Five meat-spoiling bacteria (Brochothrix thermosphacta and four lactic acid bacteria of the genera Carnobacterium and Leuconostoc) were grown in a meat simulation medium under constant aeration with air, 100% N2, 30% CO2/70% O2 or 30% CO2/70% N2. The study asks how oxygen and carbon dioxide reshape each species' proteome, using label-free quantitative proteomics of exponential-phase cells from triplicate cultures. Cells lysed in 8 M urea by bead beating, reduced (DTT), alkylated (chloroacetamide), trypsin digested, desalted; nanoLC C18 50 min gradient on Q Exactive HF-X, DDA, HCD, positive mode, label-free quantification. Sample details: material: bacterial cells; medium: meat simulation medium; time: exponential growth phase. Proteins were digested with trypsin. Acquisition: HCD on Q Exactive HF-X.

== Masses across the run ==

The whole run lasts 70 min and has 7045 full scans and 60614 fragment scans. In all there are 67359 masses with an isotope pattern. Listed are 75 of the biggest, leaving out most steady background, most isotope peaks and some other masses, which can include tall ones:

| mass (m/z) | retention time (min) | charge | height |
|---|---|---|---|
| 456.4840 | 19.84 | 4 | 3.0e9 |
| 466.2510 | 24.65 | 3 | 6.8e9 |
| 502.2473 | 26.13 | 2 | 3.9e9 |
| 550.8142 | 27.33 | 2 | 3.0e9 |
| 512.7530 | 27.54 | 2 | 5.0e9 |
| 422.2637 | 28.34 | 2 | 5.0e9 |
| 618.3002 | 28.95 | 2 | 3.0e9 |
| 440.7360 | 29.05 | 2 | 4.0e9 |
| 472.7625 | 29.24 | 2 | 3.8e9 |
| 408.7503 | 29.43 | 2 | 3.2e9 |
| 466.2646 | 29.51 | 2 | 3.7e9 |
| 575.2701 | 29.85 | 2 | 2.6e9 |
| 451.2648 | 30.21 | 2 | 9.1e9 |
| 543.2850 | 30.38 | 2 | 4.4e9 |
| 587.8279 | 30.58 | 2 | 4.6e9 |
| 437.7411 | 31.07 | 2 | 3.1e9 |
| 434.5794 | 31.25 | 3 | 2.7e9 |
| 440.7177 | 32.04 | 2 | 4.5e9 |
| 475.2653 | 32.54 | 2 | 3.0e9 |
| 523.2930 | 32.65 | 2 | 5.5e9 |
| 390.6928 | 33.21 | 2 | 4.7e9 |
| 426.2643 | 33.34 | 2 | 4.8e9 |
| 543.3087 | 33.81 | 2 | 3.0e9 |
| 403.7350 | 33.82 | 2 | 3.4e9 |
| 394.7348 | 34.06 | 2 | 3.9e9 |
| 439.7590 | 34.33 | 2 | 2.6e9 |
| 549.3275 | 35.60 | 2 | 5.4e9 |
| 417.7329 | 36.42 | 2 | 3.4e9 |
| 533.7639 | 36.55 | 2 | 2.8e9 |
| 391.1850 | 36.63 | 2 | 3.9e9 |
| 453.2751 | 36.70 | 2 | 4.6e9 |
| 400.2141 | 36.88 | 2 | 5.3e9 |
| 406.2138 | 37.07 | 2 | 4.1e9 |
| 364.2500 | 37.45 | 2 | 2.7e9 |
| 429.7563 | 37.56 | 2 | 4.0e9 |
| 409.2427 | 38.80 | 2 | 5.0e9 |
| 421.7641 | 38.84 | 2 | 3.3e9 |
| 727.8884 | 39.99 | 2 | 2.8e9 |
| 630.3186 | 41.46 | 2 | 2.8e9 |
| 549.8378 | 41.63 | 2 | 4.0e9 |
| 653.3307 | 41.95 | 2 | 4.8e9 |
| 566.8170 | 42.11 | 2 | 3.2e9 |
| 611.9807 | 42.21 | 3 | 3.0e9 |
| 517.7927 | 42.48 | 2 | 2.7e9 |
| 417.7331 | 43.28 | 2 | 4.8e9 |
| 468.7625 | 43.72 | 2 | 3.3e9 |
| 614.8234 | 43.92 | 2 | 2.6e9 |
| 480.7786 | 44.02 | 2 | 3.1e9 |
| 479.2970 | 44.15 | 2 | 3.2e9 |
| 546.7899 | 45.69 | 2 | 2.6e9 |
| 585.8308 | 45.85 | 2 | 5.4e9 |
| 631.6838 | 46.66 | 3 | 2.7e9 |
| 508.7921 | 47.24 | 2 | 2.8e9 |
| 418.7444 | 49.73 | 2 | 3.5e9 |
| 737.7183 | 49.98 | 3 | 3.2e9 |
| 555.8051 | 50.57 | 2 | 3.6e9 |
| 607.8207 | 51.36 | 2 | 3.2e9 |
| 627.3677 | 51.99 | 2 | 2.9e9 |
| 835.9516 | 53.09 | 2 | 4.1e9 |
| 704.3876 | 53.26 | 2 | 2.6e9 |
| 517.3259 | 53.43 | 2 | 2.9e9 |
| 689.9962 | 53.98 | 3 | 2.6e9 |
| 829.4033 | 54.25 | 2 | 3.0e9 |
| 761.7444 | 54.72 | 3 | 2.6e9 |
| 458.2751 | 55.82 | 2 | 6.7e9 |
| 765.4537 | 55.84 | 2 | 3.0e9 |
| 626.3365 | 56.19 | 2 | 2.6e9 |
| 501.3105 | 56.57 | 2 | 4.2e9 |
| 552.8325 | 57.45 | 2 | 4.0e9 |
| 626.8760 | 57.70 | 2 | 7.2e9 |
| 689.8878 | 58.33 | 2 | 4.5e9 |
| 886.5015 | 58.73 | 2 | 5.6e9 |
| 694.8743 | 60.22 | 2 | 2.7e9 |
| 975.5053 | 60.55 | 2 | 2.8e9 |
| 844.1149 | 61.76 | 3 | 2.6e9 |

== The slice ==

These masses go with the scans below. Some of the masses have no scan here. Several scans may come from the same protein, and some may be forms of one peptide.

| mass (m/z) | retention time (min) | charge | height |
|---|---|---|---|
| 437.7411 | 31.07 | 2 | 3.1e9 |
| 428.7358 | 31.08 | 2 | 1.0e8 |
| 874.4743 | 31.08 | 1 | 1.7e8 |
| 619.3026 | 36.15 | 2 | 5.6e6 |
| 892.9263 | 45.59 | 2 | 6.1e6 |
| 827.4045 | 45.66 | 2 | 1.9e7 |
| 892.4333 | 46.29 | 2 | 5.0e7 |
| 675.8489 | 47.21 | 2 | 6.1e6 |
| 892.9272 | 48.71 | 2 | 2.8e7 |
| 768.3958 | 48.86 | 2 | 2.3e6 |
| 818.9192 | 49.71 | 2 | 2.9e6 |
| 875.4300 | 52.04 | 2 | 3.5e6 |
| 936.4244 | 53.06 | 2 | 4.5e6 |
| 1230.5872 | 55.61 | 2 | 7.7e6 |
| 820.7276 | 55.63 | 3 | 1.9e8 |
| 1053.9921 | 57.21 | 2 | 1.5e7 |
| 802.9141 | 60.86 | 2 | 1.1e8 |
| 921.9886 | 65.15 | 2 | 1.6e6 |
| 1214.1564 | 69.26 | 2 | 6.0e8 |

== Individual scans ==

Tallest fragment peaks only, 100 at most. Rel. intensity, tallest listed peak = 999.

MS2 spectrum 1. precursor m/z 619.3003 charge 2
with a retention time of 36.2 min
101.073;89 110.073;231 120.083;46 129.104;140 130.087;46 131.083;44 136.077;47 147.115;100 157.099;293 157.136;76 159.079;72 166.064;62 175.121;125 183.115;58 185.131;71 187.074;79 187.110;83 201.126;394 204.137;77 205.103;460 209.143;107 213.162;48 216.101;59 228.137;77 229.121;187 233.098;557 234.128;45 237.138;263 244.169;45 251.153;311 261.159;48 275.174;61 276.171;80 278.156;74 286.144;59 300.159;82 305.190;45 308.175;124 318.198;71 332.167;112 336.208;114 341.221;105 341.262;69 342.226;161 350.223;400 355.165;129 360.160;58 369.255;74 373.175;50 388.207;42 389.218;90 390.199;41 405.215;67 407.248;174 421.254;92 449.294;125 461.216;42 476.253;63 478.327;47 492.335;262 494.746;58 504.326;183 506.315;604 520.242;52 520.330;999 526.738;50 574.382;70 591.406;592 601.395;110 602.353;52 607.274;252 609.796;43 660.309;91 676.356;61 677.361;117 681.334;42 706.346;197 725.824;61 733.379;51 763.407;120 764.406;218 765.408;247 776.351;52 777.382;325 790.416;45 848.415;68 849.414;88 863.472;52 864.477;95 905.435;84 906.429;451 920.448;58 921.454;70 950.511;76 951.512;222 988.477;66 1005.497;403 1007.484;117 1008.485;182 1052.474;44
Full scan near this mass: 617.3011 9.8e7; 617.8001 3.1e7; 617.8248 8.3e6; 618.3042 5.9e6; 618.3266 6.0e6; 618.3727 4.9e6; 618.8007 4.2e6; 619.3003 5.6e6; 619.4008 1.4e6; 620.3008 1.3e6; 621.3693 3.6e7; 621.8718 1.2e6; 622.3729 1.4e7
Potential peptides:
- TMVEAVSDETR (very high)
Ions assigned:
ion	m/z
y1	175.121
y2	276.171
y3	405.215
y4	520.242
y5	607.274
y6	706.346
y7	777.382
y8	906.429
y9	1005.497
b2	233.098
b3	332.167
b4	461.216
y9-NH3	988.477
a2	205.103
int. VEA	300.159
int. MVE	360.160
int. AVSD	373.175

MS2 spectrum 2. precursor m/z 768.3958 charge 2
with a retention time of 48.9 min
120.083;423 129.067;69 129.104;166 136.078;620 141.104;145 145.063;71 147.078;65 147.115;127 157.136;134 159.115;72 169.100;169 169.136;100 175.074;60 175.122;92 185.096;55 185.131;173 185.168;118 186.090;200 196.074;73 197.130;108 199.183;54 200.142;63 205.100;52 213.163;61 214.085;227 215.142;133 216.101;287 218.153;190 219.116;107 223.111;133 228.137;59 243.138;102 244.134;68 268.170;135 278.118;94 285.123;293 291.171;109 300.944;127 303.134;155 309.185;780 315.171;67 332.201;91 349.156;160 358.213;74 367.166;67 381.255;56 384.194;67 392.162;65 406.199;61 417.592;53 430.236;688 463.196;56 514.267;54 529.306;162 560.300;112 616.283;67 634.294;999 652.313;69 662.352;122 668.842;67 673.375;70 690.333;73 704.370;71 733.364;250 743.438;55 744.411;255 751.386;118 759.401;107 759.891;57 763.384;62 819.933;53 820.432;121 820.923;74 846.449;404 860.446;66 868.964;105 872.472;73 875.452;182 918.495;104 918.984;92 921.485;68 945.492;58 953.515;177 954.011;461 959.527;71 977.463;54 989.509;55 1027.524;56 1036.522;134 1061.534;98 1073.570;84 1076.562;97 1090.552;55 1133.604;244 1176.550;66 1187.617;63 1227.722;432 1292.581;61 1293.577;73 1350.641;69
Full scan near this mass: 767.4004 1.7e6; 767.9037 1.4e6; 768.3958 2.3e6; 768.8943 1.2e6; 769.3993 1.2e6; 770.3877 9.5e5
Potential peptides:
- ANYNNILVPMDGSK (high)
Ions assigned:
ion	m/z
y1	147.115
y3	291.171
y4	406.199
y6	634.294
y7	733.364
y8	846.449
y9	959.527
y10	1073.570
y11	1187.617
b2	186.090
b3	349.156
b4	463.196
b6	690.333
y1-H2O	129.104
y6-H2O	616.283
int. NYN	392.162
imm. Y	136.078

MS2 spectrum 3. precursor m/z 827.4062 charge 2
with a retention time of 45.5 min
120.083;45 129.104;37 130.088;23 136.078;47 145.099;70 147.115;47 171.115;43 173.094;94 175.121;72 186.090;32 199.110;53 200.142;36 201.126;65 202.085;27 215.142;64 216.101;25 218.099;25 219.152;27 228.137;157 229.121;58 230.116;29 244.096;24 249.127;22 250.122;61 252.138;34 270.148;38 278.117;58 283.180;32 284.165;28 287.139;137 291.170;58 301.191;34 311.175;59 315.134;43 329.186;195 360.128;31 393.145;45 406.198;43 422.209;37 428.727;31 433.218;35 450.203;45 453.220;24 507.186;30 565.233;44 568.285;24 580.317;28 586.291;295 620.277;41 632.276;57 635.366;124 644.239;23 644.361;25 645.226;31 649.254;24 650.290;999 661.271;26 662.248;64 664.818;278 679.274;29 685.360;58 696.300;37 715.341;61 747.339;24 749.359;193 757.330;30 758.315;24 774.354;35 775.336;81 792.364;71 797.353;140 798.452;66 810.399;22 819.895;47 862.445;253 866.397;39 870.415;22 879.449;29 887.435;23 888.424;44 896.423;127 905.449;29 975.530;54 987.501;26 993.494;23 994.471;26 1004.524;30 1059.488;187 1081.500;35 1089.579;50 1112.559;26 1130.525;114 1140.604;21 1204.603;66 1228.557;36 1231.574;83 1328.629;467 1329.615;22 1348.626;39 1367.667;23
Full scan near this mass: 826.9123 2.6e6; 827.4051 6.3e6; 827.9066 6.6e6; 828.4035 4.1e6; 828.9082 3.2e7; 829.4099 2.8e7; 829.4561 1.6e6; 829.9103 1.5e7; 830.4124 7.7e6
Relative to scan 2, the neutral mass is about 118.02 Da heavier. Recurring here: scan 2's y1, y3 and y4.
Potential peptides:
- TANYN(+0.98)NILVPM(+15.99)DGSK (very high)
Ions assigned:
ion	m/z
y1	147.115
y3	291.170
y4	406.198
y6	650.290
y7	749.359
y8	862.445
y9	975.530
y10	1089.579
y11	1204.603
y12	1367.667
b2	173.094
b3	287.139
b4	450.203
b5	565.233
b6	679.274
b7	792.364
b8	905.449
b9	1004.524
y1-H2O	129.104
y1-NH3	130.088
y6-CH4SO	586.291
y6-H2O	632.276
y7-CH4SO	685.360
y8-CH4SO	798.452
y11-CH4SO	1140.604
b6-H2O	661.271
b6-NH3	662.248
b7-H2O	774.354
b7-NH3	775.336
b8-H2O	887.435
b8-NH3	888.424
b11-NH3	1231.574
a2	145.099
a4	422.209
int. PM(+15.99)D	360.128
int. NYN(+0.98)	393.145
int. NYN(+0.98)N	507.186
imm. Y	136.078

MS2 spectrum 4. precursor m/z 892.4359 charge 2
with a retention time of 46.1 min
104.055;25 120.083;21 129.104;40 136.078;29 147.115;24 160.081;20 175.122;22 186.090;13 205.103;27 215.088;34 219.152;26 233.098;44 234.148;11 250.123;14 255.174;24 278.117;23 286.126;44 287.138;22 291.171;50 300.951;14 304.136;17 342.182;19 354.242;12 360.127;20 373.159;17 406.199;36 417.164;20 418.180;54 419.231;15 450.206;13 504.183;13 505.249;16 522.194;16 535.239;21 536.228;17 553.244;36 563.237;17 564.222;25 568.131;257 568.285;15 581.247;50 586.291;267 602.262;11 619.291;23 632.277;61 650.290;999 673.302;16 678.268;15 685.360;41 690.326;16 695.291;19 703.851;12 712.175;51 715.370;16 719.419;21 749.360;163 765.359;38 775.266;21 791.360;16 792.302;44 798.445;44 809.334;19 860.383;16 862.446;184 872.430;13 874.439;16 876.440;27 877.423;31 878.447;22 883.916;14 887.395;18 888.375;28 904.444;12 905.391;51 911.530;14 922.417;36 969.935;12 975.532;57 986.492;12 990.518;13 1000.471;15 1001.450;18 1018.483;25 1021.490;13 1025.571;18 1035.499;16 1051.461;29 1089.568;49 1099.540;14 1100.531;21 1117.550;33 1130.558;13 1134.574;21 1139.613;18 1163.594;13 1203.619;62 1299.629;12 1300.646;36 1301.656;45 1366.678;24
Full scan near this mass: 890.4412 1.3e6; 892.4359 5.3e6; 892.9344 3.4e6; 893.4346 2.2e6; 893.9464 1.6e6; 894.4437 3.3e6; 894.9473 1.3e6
Relative to scan 3, the neutral mass is about 130.06 Da heavier. The peaks in common include scan 3's y1, y3, y4, y6, y7, y8, y9 and y10. Shifted by that mass: that scan's b5 to 695.291 (b6 here), b6 to 809.334 (b7 here), b7 to 922.417 (b8 here), b8 to 1035.499 (b9 here), b9 to 1134.574 (b10 here).
Potential peptides:
- MTANYNNILVPM(+15.99)DGSK (very high)
Ions assigned:
ion	m/z
y1	147.115
y2	234.148
y3	291.171
y4	406.199
y6	650.290
y7	749.360
y8	862.446
y9	975.532
y10	1089.568
y11	1203.619
y12	1366.678
b2	233.098
b3	304.136
b4	418.180
b5	581.247
b6	695.291
b7	809.334
b8	922.417
b9	1035.499
b10	1134.574
y1-H2O	129.104
y6-CH4SO	586.291
y6-H2O	632.277
y7-CH4SO	685.360
y8-CH4SO	798.445
y9-CH4SO	911.530
y10-CH4SO	1025.571
y11-CH4SO	1139.613
b2-H2O	215.088
b3-H2O	286.126
b5-H2O	563.237
b5-NH3	564.222
b6-NH3	678.268
b7-NH3	792.302
b8-NH3	905.391
b9-NH3	1018.483
b10-NH3	1117.550
a2	205.103
parent-NH3(2+)	883.916
int. AN	186.090
int. NY-CO	250.123
int. NY	278.117
int. TAN	287.138
int. NNI	342.182
int. PM(+15.99)D	360.127
int. TANY	450.206
int. PM(+15.99)DGS	504.183
int. YNNI	505.249
imm. M	104.055
imm. Y	136.078

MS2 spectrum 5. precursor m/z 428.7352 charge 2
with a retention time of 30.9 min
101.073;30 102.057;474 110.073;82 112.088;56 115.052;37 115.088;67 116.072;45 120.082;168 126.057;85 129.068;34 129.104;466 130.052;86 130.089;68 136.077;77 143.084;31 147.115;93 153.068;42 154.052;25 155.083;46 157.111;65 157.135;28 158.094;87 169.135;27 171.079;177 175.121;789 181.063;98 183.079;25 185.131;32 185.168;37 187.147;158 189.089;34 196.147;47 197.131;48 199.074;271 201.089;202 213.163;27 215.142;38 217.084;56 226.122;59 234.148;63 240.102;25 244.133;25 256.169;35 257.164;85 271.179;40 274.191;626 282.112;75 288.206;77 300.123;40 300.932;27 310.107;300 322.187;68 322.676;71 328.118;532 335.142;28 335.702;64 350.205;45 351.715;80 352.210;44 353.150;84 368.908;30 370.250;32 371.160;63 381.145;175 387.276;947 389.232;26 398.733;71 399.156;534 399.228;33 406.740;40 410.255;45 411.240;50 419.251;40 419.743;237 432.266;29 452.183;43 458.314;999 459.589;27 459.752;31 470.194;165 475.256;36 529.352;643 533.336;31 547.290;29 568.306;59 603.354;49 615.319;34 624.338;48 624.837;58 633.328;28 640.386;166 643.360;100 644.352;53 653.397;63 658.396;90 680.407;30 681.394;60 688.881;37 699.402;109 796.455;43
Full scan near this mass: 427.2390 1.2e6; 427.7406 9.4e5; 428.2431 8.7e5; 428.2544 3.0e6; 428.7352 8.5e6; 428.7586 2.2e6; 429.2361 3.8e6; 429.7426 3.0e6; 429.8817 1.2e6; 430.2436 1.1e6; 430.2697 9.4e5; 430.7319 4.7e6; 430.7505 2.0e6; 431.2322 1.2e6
Potential peptides:
- ES(-18.01)EAALVR (low)
- E(-18.01)SEAALVR (very low)
- ESE(-18.01)AALVR (very low)
The site of the modification is ambiguous.
Ions assigned for the first candidate:
ion	m/z
y1	175.121
y2	274.191
y3	387.276
y4	458.314
y5	529.352
y6	658.396
b2	199.074
b3	328.118
b4	399.156
b5	470.194
y1-H2O	157.111
y1-NH3	158.094
y2-NH3	257.164
y3-NH3	370.250
y6-H2O	640.386
b2-H2O	181.063
b3-H2O	310.107
b4-H2O	381.145
b5-H2O	452.183
a1	102.057
a2	171.079
a3	300.123
a4	371.160
int. AA-CO	115.088
int. AA	143.084
int. AL-CO	157.135
int. EA-H2O	183.079
int. AL	185.131
int. LV-CO	185.168
int. EA	201.089
int. LV	213.163
int. AAL	256.169
imm. R-NH3	112.088

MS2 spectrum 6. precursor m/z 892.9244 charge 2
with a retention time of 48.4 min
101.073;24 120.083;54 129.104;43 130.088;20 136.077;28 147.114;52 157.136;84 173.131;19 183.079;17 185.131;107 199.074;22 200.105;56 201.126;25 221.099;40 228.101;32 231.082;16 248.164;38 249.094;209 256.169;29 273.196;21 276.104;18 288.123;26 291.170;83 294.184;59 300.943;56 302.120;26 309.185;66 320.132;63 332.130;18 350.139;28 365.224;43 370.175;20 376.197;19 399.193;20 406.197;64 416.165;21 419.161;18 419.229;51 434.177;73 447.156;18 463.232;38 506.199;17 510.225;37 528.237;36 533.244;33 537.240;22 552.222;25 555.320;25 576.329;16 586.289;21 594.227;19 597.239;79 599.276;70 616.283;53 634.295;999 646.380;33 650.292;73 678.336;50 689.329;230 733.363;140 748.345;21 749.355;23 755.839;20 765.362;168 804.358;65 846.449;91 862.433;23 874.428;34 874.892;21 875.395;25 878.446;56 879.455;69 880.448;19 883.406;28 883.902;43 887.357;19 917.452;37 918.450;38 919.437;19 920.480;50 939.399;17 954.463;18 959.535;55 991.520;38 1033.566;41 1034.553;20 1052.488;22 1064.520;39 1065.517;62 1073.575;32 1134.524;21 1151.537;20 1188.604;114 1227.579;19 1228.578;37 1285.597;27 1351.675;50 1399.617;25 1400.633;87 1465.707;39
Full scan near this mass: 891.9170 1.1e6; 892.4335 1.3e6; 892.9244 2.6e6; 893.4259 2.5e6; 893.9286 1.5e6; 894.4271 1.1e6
Relative to scan 4, the neutral mass is about 0.98 Da heavier. Recurring here: that scan's y1, y3 and y4.
Potential peptides:
- M(+15.99)TANYN(+0.98)NILVPMDGSK (high)
- M(+15.99)TANYNN(+0.98)ILVPMDGSK (very low)
The site of the modification is ambiguous.
Ions assigned for the first candidate:
ion	m/z
y1	147.114
y3	291.170
y4	406.197
y5	537.240
y6	634.295
y7	733.363
y8	846.449
y9	959.535
y10	1073.575
y11	1188.604
y12	1351.675
y13	1465.707
b2	249.094
b3	320.132
b4	434.177
b5	597.239
b8	939.399
b9	1052.488
y1-H2O	129.104
y1-NH3	130.088
y6-H2O	616.283
y11-NH3(2+)	586.289
b2-H2O	231.082
b3-H2O	302.120
b4-CH4SO	370.175
b4-H2O	416.165
b5-CH4SO	533.244
b8-CH4SO	875.395
b10-NH3	1134.524
a2	221.099
imm. Y	136.077

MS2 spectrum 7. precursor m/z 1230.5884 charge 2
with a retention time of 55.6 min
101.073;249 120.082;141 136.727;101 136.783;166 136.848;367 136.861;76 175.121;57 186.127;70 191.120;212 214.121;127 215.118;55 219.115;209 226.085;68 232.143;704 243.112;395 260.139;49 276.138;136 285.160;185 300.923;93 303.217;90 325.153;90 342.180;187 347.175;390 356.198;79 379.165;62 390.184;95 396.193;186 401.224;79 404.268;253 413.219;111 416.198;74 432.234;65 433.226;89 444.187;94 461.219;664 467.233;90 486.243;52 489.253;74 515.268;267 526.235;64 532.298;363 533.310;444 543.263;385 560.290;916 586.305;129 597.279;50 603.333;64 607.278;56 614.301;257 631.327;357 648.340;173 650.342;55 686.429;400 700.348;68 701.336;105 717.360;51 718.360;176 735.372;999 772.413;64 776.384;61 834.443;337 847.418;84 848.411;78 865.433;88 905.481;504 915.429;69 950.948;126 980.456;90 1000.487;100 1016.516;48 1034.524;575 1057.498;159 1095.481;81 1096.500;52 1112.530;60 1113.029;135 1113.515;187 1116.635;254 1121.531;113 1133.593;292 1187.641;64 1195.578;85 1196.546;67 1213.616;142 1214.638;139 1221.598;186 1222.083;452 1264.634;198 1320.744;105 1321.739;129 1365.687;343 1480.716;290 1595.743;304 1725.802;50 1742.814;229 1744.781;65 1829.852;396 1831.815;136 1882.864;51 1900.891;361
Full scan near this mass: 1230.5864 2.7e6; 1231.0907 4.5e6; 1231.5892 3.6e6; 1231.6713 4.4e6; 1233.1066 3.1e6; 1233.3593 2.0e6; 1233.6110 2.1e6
Potential peptides:
- AFQNVASFDDTMVEAVSDETRK (very high)
Ions assigned:
ion	m/z
y2	303.217
y3	404.268
y4	533.310
y5	648.340
y6	735.372
y7	834.443
y8	905.481
y9	1034.524
y10	1133.593
y11	1264.634
y12	1365.687
y13	1480.716
y14	1595.743
y15	1742.814
y16	1829.852
y16(2+)	915.429
y17	1900.891
y17(2+)	950.948
y18(2+)	1000.487
y19(2+)	1057.498
y20(2+)	1121.531
b2	219.115
b3	347.175
b4	461.219
b5	560.290
b6	631.327
b7	718.360
b8	865.433
b9	980.456
b10	1095.481
b11	1196.546
b16	1725.802
y6-H2O	717.360
y9-H2O	1016.516
y17-H2O	1882.864
y20-H2O(2+)	1112.530
y20-NH3(2+)	1113.029
b5-NH3	543.263
b6-NH3	614.301
b7-H2O	700.348
b7-NH3	701.336
b8-H2O	847.418
b8-NH3	848.411
a2	191.120
a4	433.226
a5	532.298
a6	603.333
parent-NH3(2+)	1222.083
int. NV-CO	186.127
int. NV	214.121
int. QN-CO	215.118
int. QN	243.112
int. FQ	276.138
int. NVA	285.160
int. QNV	342.180
int. FQN	390.184
int. QNVA	413.219
int. FQNV	489.253
imm. Q	101.073
imm. F	120.082

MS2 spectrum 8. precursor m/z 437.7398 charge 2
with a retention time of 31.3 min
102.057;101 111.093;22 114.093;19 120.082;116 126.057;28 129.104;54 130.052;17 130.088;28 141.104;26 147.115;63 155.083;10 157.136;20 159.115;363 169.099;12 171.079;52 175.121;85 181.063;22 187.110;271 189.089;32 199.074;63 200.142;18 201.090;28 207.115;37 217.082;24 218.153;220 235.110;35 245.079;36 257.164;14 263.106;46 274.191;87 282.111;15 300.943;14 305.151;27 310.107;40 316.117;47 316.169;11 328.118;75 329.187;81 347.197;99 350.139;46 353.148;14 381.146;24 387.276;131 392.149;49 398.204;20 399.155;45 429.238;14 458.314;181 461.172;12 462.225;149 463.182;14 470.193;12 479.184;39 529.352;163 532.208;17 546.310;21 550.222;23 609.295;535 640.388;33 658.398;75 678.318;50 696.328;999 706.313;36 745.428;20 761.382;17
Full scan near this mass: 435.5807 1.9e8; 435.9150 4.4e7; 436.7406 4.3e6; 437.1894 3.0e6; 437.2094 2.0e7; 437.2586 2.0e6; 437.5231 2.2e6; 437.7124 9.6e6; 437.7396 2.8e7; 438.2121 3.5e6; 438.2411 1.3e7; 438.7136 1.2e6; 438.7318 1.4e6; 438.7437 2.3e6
Potential peptides:
- ESEAALVR (very high)
Ions assigned:
ion	m/z
y1	175.121
y2	274.191
y3	387.276
y4	458.314
y5	529.352
y6	658.398
y7	745.428
b2	217.082
y2-NH3	257.164
y6-H2O	640.388
b2-H2O	199.074
b3-H2O	328.118
b4-H2O	399.155
b5-H2O	470.193
a1	102.057
a2	189.089

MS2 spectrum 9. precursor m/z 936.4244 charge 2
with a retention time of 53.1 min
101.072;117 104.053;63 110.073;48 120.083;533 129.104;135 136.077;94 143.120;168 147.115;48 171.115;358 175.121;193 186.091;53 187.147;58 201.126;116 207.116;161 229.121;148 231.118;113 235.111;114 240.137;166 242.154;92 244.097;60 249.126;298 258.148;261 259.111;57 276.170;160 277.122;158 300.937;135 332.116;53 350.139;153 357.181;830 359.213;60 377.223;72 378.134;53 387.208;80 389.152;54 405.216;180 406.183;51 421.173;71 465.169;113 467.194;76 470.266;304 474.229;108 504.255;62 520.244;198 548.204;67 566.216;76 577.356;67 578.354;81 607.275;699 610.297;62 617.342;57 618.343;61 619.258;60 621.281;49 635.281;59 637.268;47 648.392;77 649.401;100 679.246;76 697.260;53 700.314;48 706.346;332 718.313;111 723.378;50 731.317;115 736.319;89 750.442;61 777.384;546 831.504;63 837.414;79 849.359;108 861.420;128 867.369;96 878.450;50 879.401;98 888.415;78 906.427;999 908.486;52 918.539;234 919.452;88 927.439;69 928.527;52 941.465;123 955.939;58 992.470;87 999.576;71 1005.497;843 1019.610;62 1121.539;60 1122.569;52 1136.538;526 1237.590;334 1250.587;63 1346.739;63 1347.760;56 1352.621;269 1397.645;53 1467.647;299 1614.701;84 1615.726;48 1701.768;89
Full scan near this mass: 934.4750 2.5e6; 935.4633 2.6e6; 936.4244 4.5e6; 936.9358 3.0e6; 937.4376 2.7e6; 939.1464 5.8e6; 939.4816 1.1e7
Compared with scan 1, the neutral mass is about 634.25 Da heavier. Shared peaks include that scan's y1, y2, y5, y6, y7, y8 and y9.
Potential peptides:
- VASFDDTMVEAVSDETR (high)
Ions assigned:
ion	m/z
y1	175.121
y2	276.170
y5	607.275
y6	706.346
y7	777.384
y8	906.427
y9	1005.497
y10	1136.538
y11	1237.590
y14	1614.701
b2	171.115
b3	258.148
b4	405.216
b5	520.244
b6	635.281
b7	736.319
b8	867.369
b13	1352.621
b14	1467.647
y8-H2O	888.415
y11-H2O(2+)	610.297
b3-H2O	240.137
b4-H2O	387.208
b7-H2O	718.313
b8-H2O	849.359
a2	143.120
a4	377.223
int. VE-CO	201.126
int. SF-CO	207.116
int. VE	229.121
int. MV	231.118
int. SF	235.111
int. DDT	332.116
int. SFD	350.139
int. FDD	378.134
int. ASFD	421.173
int. SFDD	465.169
imm. M	104.053
imm. F	120.083

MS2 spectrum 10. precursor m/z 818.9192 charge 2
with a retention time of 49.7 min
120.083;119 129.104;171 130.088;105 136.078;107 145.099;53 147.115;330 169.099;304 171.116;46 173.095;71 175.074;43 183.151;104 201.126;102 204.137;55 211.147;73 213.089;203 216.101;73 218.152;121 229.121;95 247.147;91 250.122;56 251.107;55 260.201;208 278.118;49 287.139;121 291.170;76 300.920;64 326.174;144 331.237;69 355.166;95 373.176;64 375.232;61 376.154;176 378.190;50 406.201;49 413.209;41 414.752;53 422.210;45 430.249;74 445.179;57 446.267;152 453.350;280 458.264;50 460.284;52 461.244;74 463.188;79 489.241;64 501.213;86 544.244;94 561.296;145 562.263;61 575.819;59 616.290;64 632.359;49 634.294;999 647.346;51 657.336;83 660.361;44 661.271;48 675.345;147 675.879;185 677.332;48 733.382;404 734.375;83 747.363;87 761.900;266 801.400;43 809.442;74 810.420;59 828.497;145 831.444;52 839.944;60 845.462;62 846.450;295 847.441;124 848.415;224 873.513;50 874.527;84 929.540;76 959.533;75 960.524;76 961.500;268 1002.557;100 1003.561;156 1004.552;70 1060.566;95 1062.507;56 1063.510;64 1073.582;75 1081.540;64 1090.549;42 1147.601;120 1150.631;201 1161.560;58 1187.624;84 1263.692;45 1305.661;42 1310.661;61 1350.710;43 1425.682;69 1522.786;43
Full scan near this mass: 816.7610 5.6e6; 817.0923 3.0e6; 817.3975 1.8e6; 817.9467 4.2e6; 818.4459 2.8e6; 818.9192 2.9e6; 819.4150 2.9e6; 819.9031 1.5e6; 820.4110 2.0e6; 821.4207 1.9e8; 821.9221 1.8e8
Against scan 2, this peptide measures about 101.05 Da heavier. Recurring here: scan 2's y1, y3, y4, y6, y8, y9, y10 and y11. Shifted by that mass: that scan's b2 to 287.139 (b3 here).
Potential peptides:
- TANYNNILVPMDGSK (high)
Ions assigned:
ion	m/z
y1	147.115
y3	291.170
y4	406.201
y6	634.294
y8	846.450
y9	959.533
y10	1073.582
y11	1187.624
b2	173.095
b3	287.139
y1-H2O	129.104
y1-NH3	130.088
y6-H2O	616.290
b6-NH3	661.271
a2	145.099
imm. Y	136.078
Further peaks fit a co-eluting peptide: LPDYSVITADNADIK, 2+, precursor 817.93. Ions: b2 211.147, y2 260.201, b3 326.174, y4 446.267, b4 489.241, b6 675.345

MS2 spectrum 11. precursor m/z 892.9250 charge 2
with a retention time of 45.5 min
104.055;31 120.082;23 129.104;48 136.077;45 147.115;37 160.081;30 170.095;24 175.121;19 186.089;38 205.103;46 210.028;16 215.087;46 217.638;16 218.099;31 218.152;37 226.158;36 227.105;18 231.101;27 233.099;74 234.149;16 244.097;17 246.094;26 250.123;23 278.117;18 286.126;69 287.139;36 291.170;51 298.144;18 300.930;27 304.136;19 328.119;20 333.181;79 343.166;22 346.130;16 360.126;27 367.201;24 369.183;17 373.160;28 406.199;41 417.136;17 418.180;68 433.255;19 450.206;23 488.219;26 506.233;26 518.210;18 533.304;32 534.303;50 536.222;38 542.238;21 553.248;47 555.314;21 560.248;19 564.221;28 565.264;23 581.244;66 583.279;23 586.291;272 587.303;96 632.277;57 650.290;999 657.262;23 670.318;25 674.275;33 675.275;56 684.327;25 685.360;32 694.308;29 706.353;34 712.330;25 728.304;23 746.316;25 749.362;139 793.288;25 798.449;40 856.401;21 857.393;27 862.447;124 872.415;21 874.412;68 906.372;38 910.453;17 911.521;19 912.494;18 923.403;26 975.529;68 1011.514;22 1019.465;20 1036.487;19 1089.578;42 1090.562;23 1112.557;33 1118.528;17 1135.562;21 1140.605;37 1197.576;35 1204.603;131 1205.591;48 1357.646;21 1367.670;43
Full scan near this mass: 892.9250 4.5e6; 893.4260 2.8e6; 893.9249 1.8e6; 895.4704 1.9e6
Same precursor as scan 6, but 3 min earlier. A modification may sit on another residue here, which would move the fragments between the two sites. Recurring here: scan 6's y1, y3 and y4.
Potential peptides:
- MTANYN(+0.98)NILVPM(+15.99)DGSK (moderate)
- MTANYNN(+0.98)ILVPM(+15.99)DGSK (very low)
The site of the modification is ambiguous.
Ions assigned for the first candidate:
ion	m/z
y1	147.115
y2	234.149
y3	291.170
y4	406.199
y6	650.290
y7	749.362
y8	862.447
y9	975.529
y10	1089.578
y11	1204.603
y12	1367.670
b2	233.099
b3	304.136
b4	418.180
b5	581.244
b8	923.403
b9	1036.487
b10	1135.562
y1-H2O	129.104
y6-CH4SO	586.291
y6-H2O	632.277
y7-CH4SO	685.360
y8-CH4SO	798.449
y11-CH4SO	1140.605
b2-H2O	215.087
b3-H2O	286.126
b5-NH3	564.221
b7-NH3	793.288
b8-NH3	906.372
b9-NH3	1019.465
b10-NH3	1118.528
a2	205.103
a5	553.248
int. AN	186.089
int. NY-CO	250.123
int. NY	278.117
int. TAN	287.139
int. N(+0.98)NI	343.166
int. PM(+15.99)D	360.126
int. TANY	450.206
int. YN(+0.98)NI	506.233
imm. M	104.055
imm. Y	136.077

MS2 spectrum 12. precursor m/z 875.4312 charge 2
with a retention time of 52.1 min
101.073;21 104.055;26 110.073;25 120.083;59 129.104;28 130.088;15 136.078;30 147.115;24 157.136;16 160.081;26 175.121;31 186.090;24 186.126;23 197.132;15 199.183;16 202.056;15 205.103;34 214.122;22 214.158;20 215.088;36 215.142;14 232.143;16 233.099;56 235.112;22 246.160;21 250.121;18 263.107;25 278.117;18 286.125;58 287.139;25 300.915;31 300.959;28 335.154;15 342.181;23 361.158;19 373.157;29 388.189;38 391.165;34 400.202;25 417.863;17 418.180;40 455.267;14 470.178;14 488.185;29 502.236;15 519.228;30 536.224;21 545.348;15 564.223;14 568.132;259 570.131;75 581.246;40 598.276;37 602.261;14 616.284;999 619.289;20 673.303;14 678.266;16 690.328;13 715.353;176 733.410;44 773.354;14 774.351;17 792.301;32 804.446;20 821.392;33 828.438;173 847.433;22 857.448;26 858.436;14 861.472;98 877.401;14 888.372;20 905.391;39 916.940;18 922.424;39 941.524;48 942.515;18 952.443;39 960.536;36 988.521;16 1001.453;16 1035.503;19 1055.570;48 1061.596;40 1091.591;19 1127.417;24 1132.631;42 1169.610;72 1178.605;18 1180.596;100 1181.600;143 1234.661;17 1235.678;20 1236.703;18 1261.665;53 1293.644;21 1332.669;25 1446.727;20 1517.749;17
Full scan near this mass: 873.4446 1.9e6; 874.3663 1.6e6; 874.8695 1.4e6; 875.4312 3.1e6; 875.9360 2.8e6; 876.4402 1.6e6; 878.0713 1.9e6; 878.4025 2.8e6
Compared with scan 4, the neutral mass is about 34.01 Da lighter. The peaks in common include scan 4's b2, b4, b5, b8, b9 and y1. Moved by the same mass: scan 4's y6 to 616.284, y7 to 715.353, y8 to 828.438, y9 to 941.524, y10 to 1055.570.
Potential peptides:
- MTANYNNILVPMD(-18.01)GSK (low)
- MTANYNNILVPMDGS(-18.01)K (very low)
The site of the modification is ambiguous.
Ions assigned for the first candidate:
ion	m/z
y1	147.115
y4	388.189
y5	519.228
y6	616.284
y7	715.353
y8	828.438
y9	941.524
y10	1055.570
y11	1169.610
y12	1332.669
y13	1446.727
y14	1517.749
b2	233.099
b4	418.180
b5	581.246
b8	922.424
b9	1035.503
y1-H2O	129.104
y1-NH3	130.088
y6-H2O	598.276
b2-H2O	215.088
b3-H2O	286.125
b5-NH3	564.223
b6-NH3	678.266
b7-NH3	792.301
b8-NH3	905.391
a2	205.103
int. AN	186.090
int. VP	197.132
int. NY-CO	250.121
int. NY	278.117
int. TAN	287.139
int. NNI	342.181
int. NNIL	455.267
int. PMD(-18.01)GS	470.178
imm. M	104.055
imm. Y	136.078

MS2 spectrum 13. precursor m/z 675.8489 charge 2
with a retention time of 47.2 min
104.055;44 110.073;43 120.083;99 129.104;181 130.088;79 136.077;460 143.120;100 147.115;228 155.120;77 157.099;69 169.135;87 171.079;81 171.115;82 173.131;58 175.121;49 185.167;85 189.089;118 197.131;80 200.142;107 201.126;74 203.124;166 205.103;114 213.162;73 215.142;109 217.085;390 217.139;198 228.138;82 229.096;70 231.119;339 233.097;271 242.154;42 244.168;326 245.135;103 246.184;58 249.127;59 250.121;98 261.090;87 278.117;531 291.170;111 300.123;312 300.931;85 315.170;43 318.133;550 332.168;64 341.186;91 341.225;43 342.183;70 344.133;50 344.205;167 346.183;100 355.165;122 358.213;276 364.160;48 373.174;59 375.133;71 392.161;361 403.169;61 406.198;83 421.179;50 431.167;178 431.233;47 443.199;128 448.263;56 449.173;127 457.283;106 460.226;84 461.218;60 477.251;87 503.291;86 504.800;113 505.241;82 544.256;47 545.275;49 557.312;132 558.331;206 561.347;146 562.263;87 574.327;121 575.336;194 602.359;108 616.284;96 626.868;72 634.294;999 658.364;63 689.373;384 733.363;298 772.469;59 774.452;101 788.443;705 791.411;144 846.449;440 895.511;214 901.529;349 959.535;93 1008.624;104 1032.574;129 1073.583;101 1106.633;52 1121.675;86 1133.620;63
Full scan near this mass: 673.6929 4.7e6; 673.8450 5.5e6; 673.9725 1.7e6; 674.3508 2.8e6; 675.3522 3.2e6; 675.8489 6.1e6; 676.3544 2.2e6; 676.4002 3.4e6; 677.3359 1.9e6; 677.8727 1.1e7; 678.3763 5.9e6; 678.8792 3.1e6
Compared with scan 2, this peptide measures about 185.09 Da lighter. Recurring here: scan 2's y1, y3, y4, y6, y7, y8, y9 and y10.
Potential peptides:
- YNNILVPMDGSK (very high)
Ions assigned:
ion	m/z
y1	147.115
y3	291.170
y4	406.198
y6	634.294
y7	733.363
y8	846.449
y9	959.535
y10	1073.583
b2	278.117
b3	392.161
y1-H2O	129.104
y1-NH3	130.088
y6-H2O	616.284
b2-NH3	261.090
b3-NH3	375.133
a2	250.121
int. NIL	341.225
int. NNI	342.183
int. PMD	344.133
int. VPMD	443.199
imm. M	104.055
imm. Y	136.077
Further peaks fit a co-eluting peptide: TDTMIVMTVNPK, 2+, precursor 675.34. Ions: b2 217.085, y2 244.168, b3 318.133, y3 358.213, b4 449.173, y4 457.283, y5 558.331, b5 562.263, y6 689.373, y7 788.443, y8 901.529, y9 1032.574, y10 1133.620

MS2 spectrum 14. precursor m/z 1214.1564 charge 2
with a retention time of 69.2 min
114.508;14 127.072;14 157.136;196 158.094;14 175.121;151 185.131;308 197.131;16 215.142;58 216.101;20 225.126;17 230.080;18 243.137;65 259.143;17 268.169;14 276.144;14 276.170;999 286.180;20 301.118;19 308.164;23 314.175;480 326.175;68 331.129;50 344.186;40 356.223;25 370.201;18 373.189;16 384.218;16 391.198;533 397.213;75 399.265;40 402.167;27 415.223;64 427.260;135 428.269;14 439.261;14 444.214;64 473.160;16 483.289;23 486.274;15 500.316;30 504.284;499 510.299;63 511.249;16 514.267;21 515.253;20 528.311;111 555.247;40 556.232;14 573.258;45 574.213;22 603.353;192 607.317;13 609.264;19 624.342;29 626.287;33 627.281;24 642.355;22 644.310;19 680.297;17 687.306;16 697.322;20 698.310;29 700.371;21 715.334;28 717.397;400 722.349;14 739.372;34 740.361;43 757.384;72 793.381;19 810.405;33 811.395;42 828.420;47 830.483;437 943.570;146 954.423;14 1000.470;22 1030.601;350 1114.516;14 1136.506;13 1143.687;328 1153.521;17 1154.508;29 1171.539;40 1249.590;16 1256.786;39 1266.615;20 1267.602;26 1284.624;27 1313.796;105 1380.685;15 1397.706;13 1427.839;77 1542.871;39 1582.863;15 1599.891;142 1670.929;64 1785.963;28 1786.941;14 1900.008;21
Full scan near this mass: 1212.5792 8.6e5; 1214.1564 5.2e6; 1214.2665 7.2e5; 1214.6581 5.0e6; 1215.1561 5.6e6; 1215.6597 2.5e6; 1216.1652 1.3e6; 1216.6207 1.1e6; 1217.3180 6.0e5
Potential peptides:
- AIELTNDAGDNGILSILNVIDTR (very high)
Ions assigned:
ion	m/z
y1	175.121
y2	276.170
y3	391.198
y4	504.284
y5	603.353
y6	717.397
y7	830.483
y8	943.570
y9	1030.601
y10	1143.687
y12	1313.796
y13	1427.839
y14	1542.871
y15	1599.891
y16	1670.929
y17	1785.963
y18	1900.008
b2	185.131
b3	314.175
b4	427.260
b5	528.311
b6	642.355
b7	757.384
b8	828.420
b10	1000.470
b11	1114.516
b12	1171.539
b13	1284.624
b14	1397.706
y1-NH3	158.094
y2-NH3	259.143
y3-H2O	373.189
y4-H2O	486.274
y6-NH3	700.371
y15-NH3	1582.863
b5-H2O	510.299
b6-H2O	624.342
b7-H2O	739.372
b7-NH3	740.361
b8-H2O	810.405
b8-NH3	811.395
b12-H2O	1153.521
b12-NH3	1154.508
b13-H2O	1266.615
b13-NH3	1267.602
b14-NH3	1380.685
a2	157.136
a3	286.180
a4	399.265
a5	500.316
int. LT-H2O	197.131
int. LT	215.142
int. TN	216.101
int. IE-H2O	225.126
int. ND	230.080
int. IE	243.137
int. NDA	301.118
int. ELT-H2O	326.175
int. TND	331.129
int. ELT	344.186
int. IEL	356.223
int. TNDA	402.167
int. LTND	444.214

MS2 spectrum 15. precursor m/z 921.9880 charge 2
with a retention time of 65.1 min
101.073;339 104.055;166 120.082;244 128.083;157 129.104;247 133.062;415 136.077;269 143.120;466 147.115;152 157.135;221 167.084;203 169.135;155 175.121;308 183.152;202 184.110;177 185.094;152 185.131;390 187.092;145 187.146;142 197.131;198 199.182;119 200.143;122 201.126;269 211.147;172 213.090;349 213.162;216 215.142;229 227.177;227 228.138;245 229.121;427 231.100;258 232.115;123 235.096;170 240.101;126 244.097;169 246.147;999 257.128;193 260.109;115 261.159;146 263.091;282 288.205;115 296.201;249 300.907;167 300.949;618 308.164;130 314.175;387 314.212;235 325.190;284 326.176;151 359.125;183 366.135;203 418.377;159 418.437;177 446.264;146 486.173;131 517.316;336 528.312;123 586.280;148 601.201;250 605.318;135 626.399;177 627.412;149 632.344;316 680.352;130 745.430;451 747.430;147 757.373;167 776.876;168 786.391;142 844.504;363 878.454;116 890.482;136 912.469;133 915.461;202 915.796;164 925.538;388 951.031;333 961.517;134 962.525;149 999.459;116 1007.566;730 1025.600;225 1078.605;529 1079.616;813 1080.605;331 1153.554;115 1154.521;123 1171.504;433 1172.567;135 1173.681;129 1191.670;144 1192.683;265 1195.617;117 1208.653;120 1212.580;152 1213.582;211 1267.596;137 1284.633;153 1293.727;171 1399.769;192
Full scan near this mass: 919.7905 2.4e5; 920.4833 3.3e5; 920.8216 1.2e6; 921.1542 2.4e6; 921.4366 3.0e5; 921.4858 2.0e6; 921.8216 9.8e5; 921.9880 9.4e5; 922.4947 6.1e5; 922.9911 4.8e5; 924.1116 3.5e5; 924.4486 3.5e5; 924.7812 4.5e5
Compared with scan 14, the neutral mass is about 584.34 Da lighter. Shared peaks include that scan's b2, b3, b5, b7 and b13. Shifted by that mass: that scan's y6 to 133.062 (y1 here), y7 to 246.147 (y2 here), y9 to 446.264 (y4 here).
Potential peptides:
- AIELTNDAGDNGILSILN (high)
Ions assigned:
ion	m/z
y1	133.062
y2	246.147
y4	446.264
b2	185.131
b3	314.175
b5	528.312
b7	757.373
b13	1284.633
y2-H2O	228.138
y2-NH3	229.121
b12-NH3	1154.521
b13-NH3	1267.596
a2	157.135

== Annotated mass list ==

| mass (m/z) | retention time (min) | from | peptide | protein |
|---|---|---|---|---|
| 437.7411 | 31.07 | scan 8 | ESEAALVR | Universal stress protein (A0A9Q3STZ4) |
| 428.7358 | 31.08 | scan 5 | ES(-18.01)EAALVR (site uncertain) | Universal stress protein (A0A9Q3STZ4) |
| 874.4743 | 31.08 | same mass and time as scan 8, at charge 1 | ESEAALVR | Universal stress protein (A0A9Q3STZ4) |
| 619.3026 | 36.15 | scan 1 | TMVEAVSDETR | Universal stress protein (A0A9Q3STZ4) |
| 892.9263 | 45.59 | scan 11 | MTANYN(+0.98)NILVPM(+15.99)DGSK (site uncertain) | Universal stress protein (A0A9Q3STZ4) |
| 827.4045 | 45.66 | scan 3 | TANYN(+0.98)NILVPM(+15.99)DGSK | Universal stress protein (A0A9Q3STZ4) |
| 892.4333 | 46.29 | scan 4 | MTANYNNILVPM(+15.99)DGSK | Universal stress protein (A0A9Q3STZ4) |
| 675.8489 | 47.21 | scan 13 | YNNILVPMDGSK | Universal stress protein (A0A9Q3STZ4) |
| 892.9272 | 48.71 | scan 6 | M(+15.99)TANYN(+0.98)NILVPMDGSK (site uncertain) | Universal stress protein (A0A9Q3STZ4) |
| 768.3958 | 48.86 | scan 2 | ANYNNILVPMDGSK | Universal stress protein (A0A9Q3STZ4) |
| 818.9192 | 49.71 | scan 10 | TANYNNILVPMDGSK | Universal stress protein (A0A9Q3STZ4) |
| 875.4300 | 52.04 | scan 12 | MTANYNNILVPMD(-18.01)GSK (site uncertain) | Universal stress protein (A0A9Q3STZ4) |
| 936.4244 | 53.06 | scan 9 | VASFDDTMVEAVSDETR | Universal stress protein (A0A9Q3STZ4) |
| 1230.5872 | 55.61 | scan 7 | AFQNVASFDDTMVEAVSDETRK | Universal stress protein (A0A9Q3STZ4) |
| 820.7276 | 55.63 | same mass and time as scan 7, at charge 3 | AFQNVASFDDTMVEAVSDETRK | Universal stress protein (A0A9Q3STZ4) |
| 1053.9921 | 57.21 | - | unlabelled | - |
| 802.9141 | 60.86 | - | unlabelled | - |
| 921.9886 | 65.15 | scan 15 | AIELTNDAGDNGILSILN | Universal stress protein (A0A9Q3STZ4) |
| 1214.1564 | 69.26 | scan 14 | AIELTNDAGDNGILSILNVIDTR | Universal stress protein (A0A9Q3STZ4) |

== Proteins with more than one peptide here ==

- Scans 1, 2, 3, 4, 5, 6, 7, 8, 9, 10, 11, 12, 13, 14 and 15: 10 peptides of Universal stress protein (C122C_1532, A0A9Q3STZ4). These scans cover residues 1-69 of its 147 residues.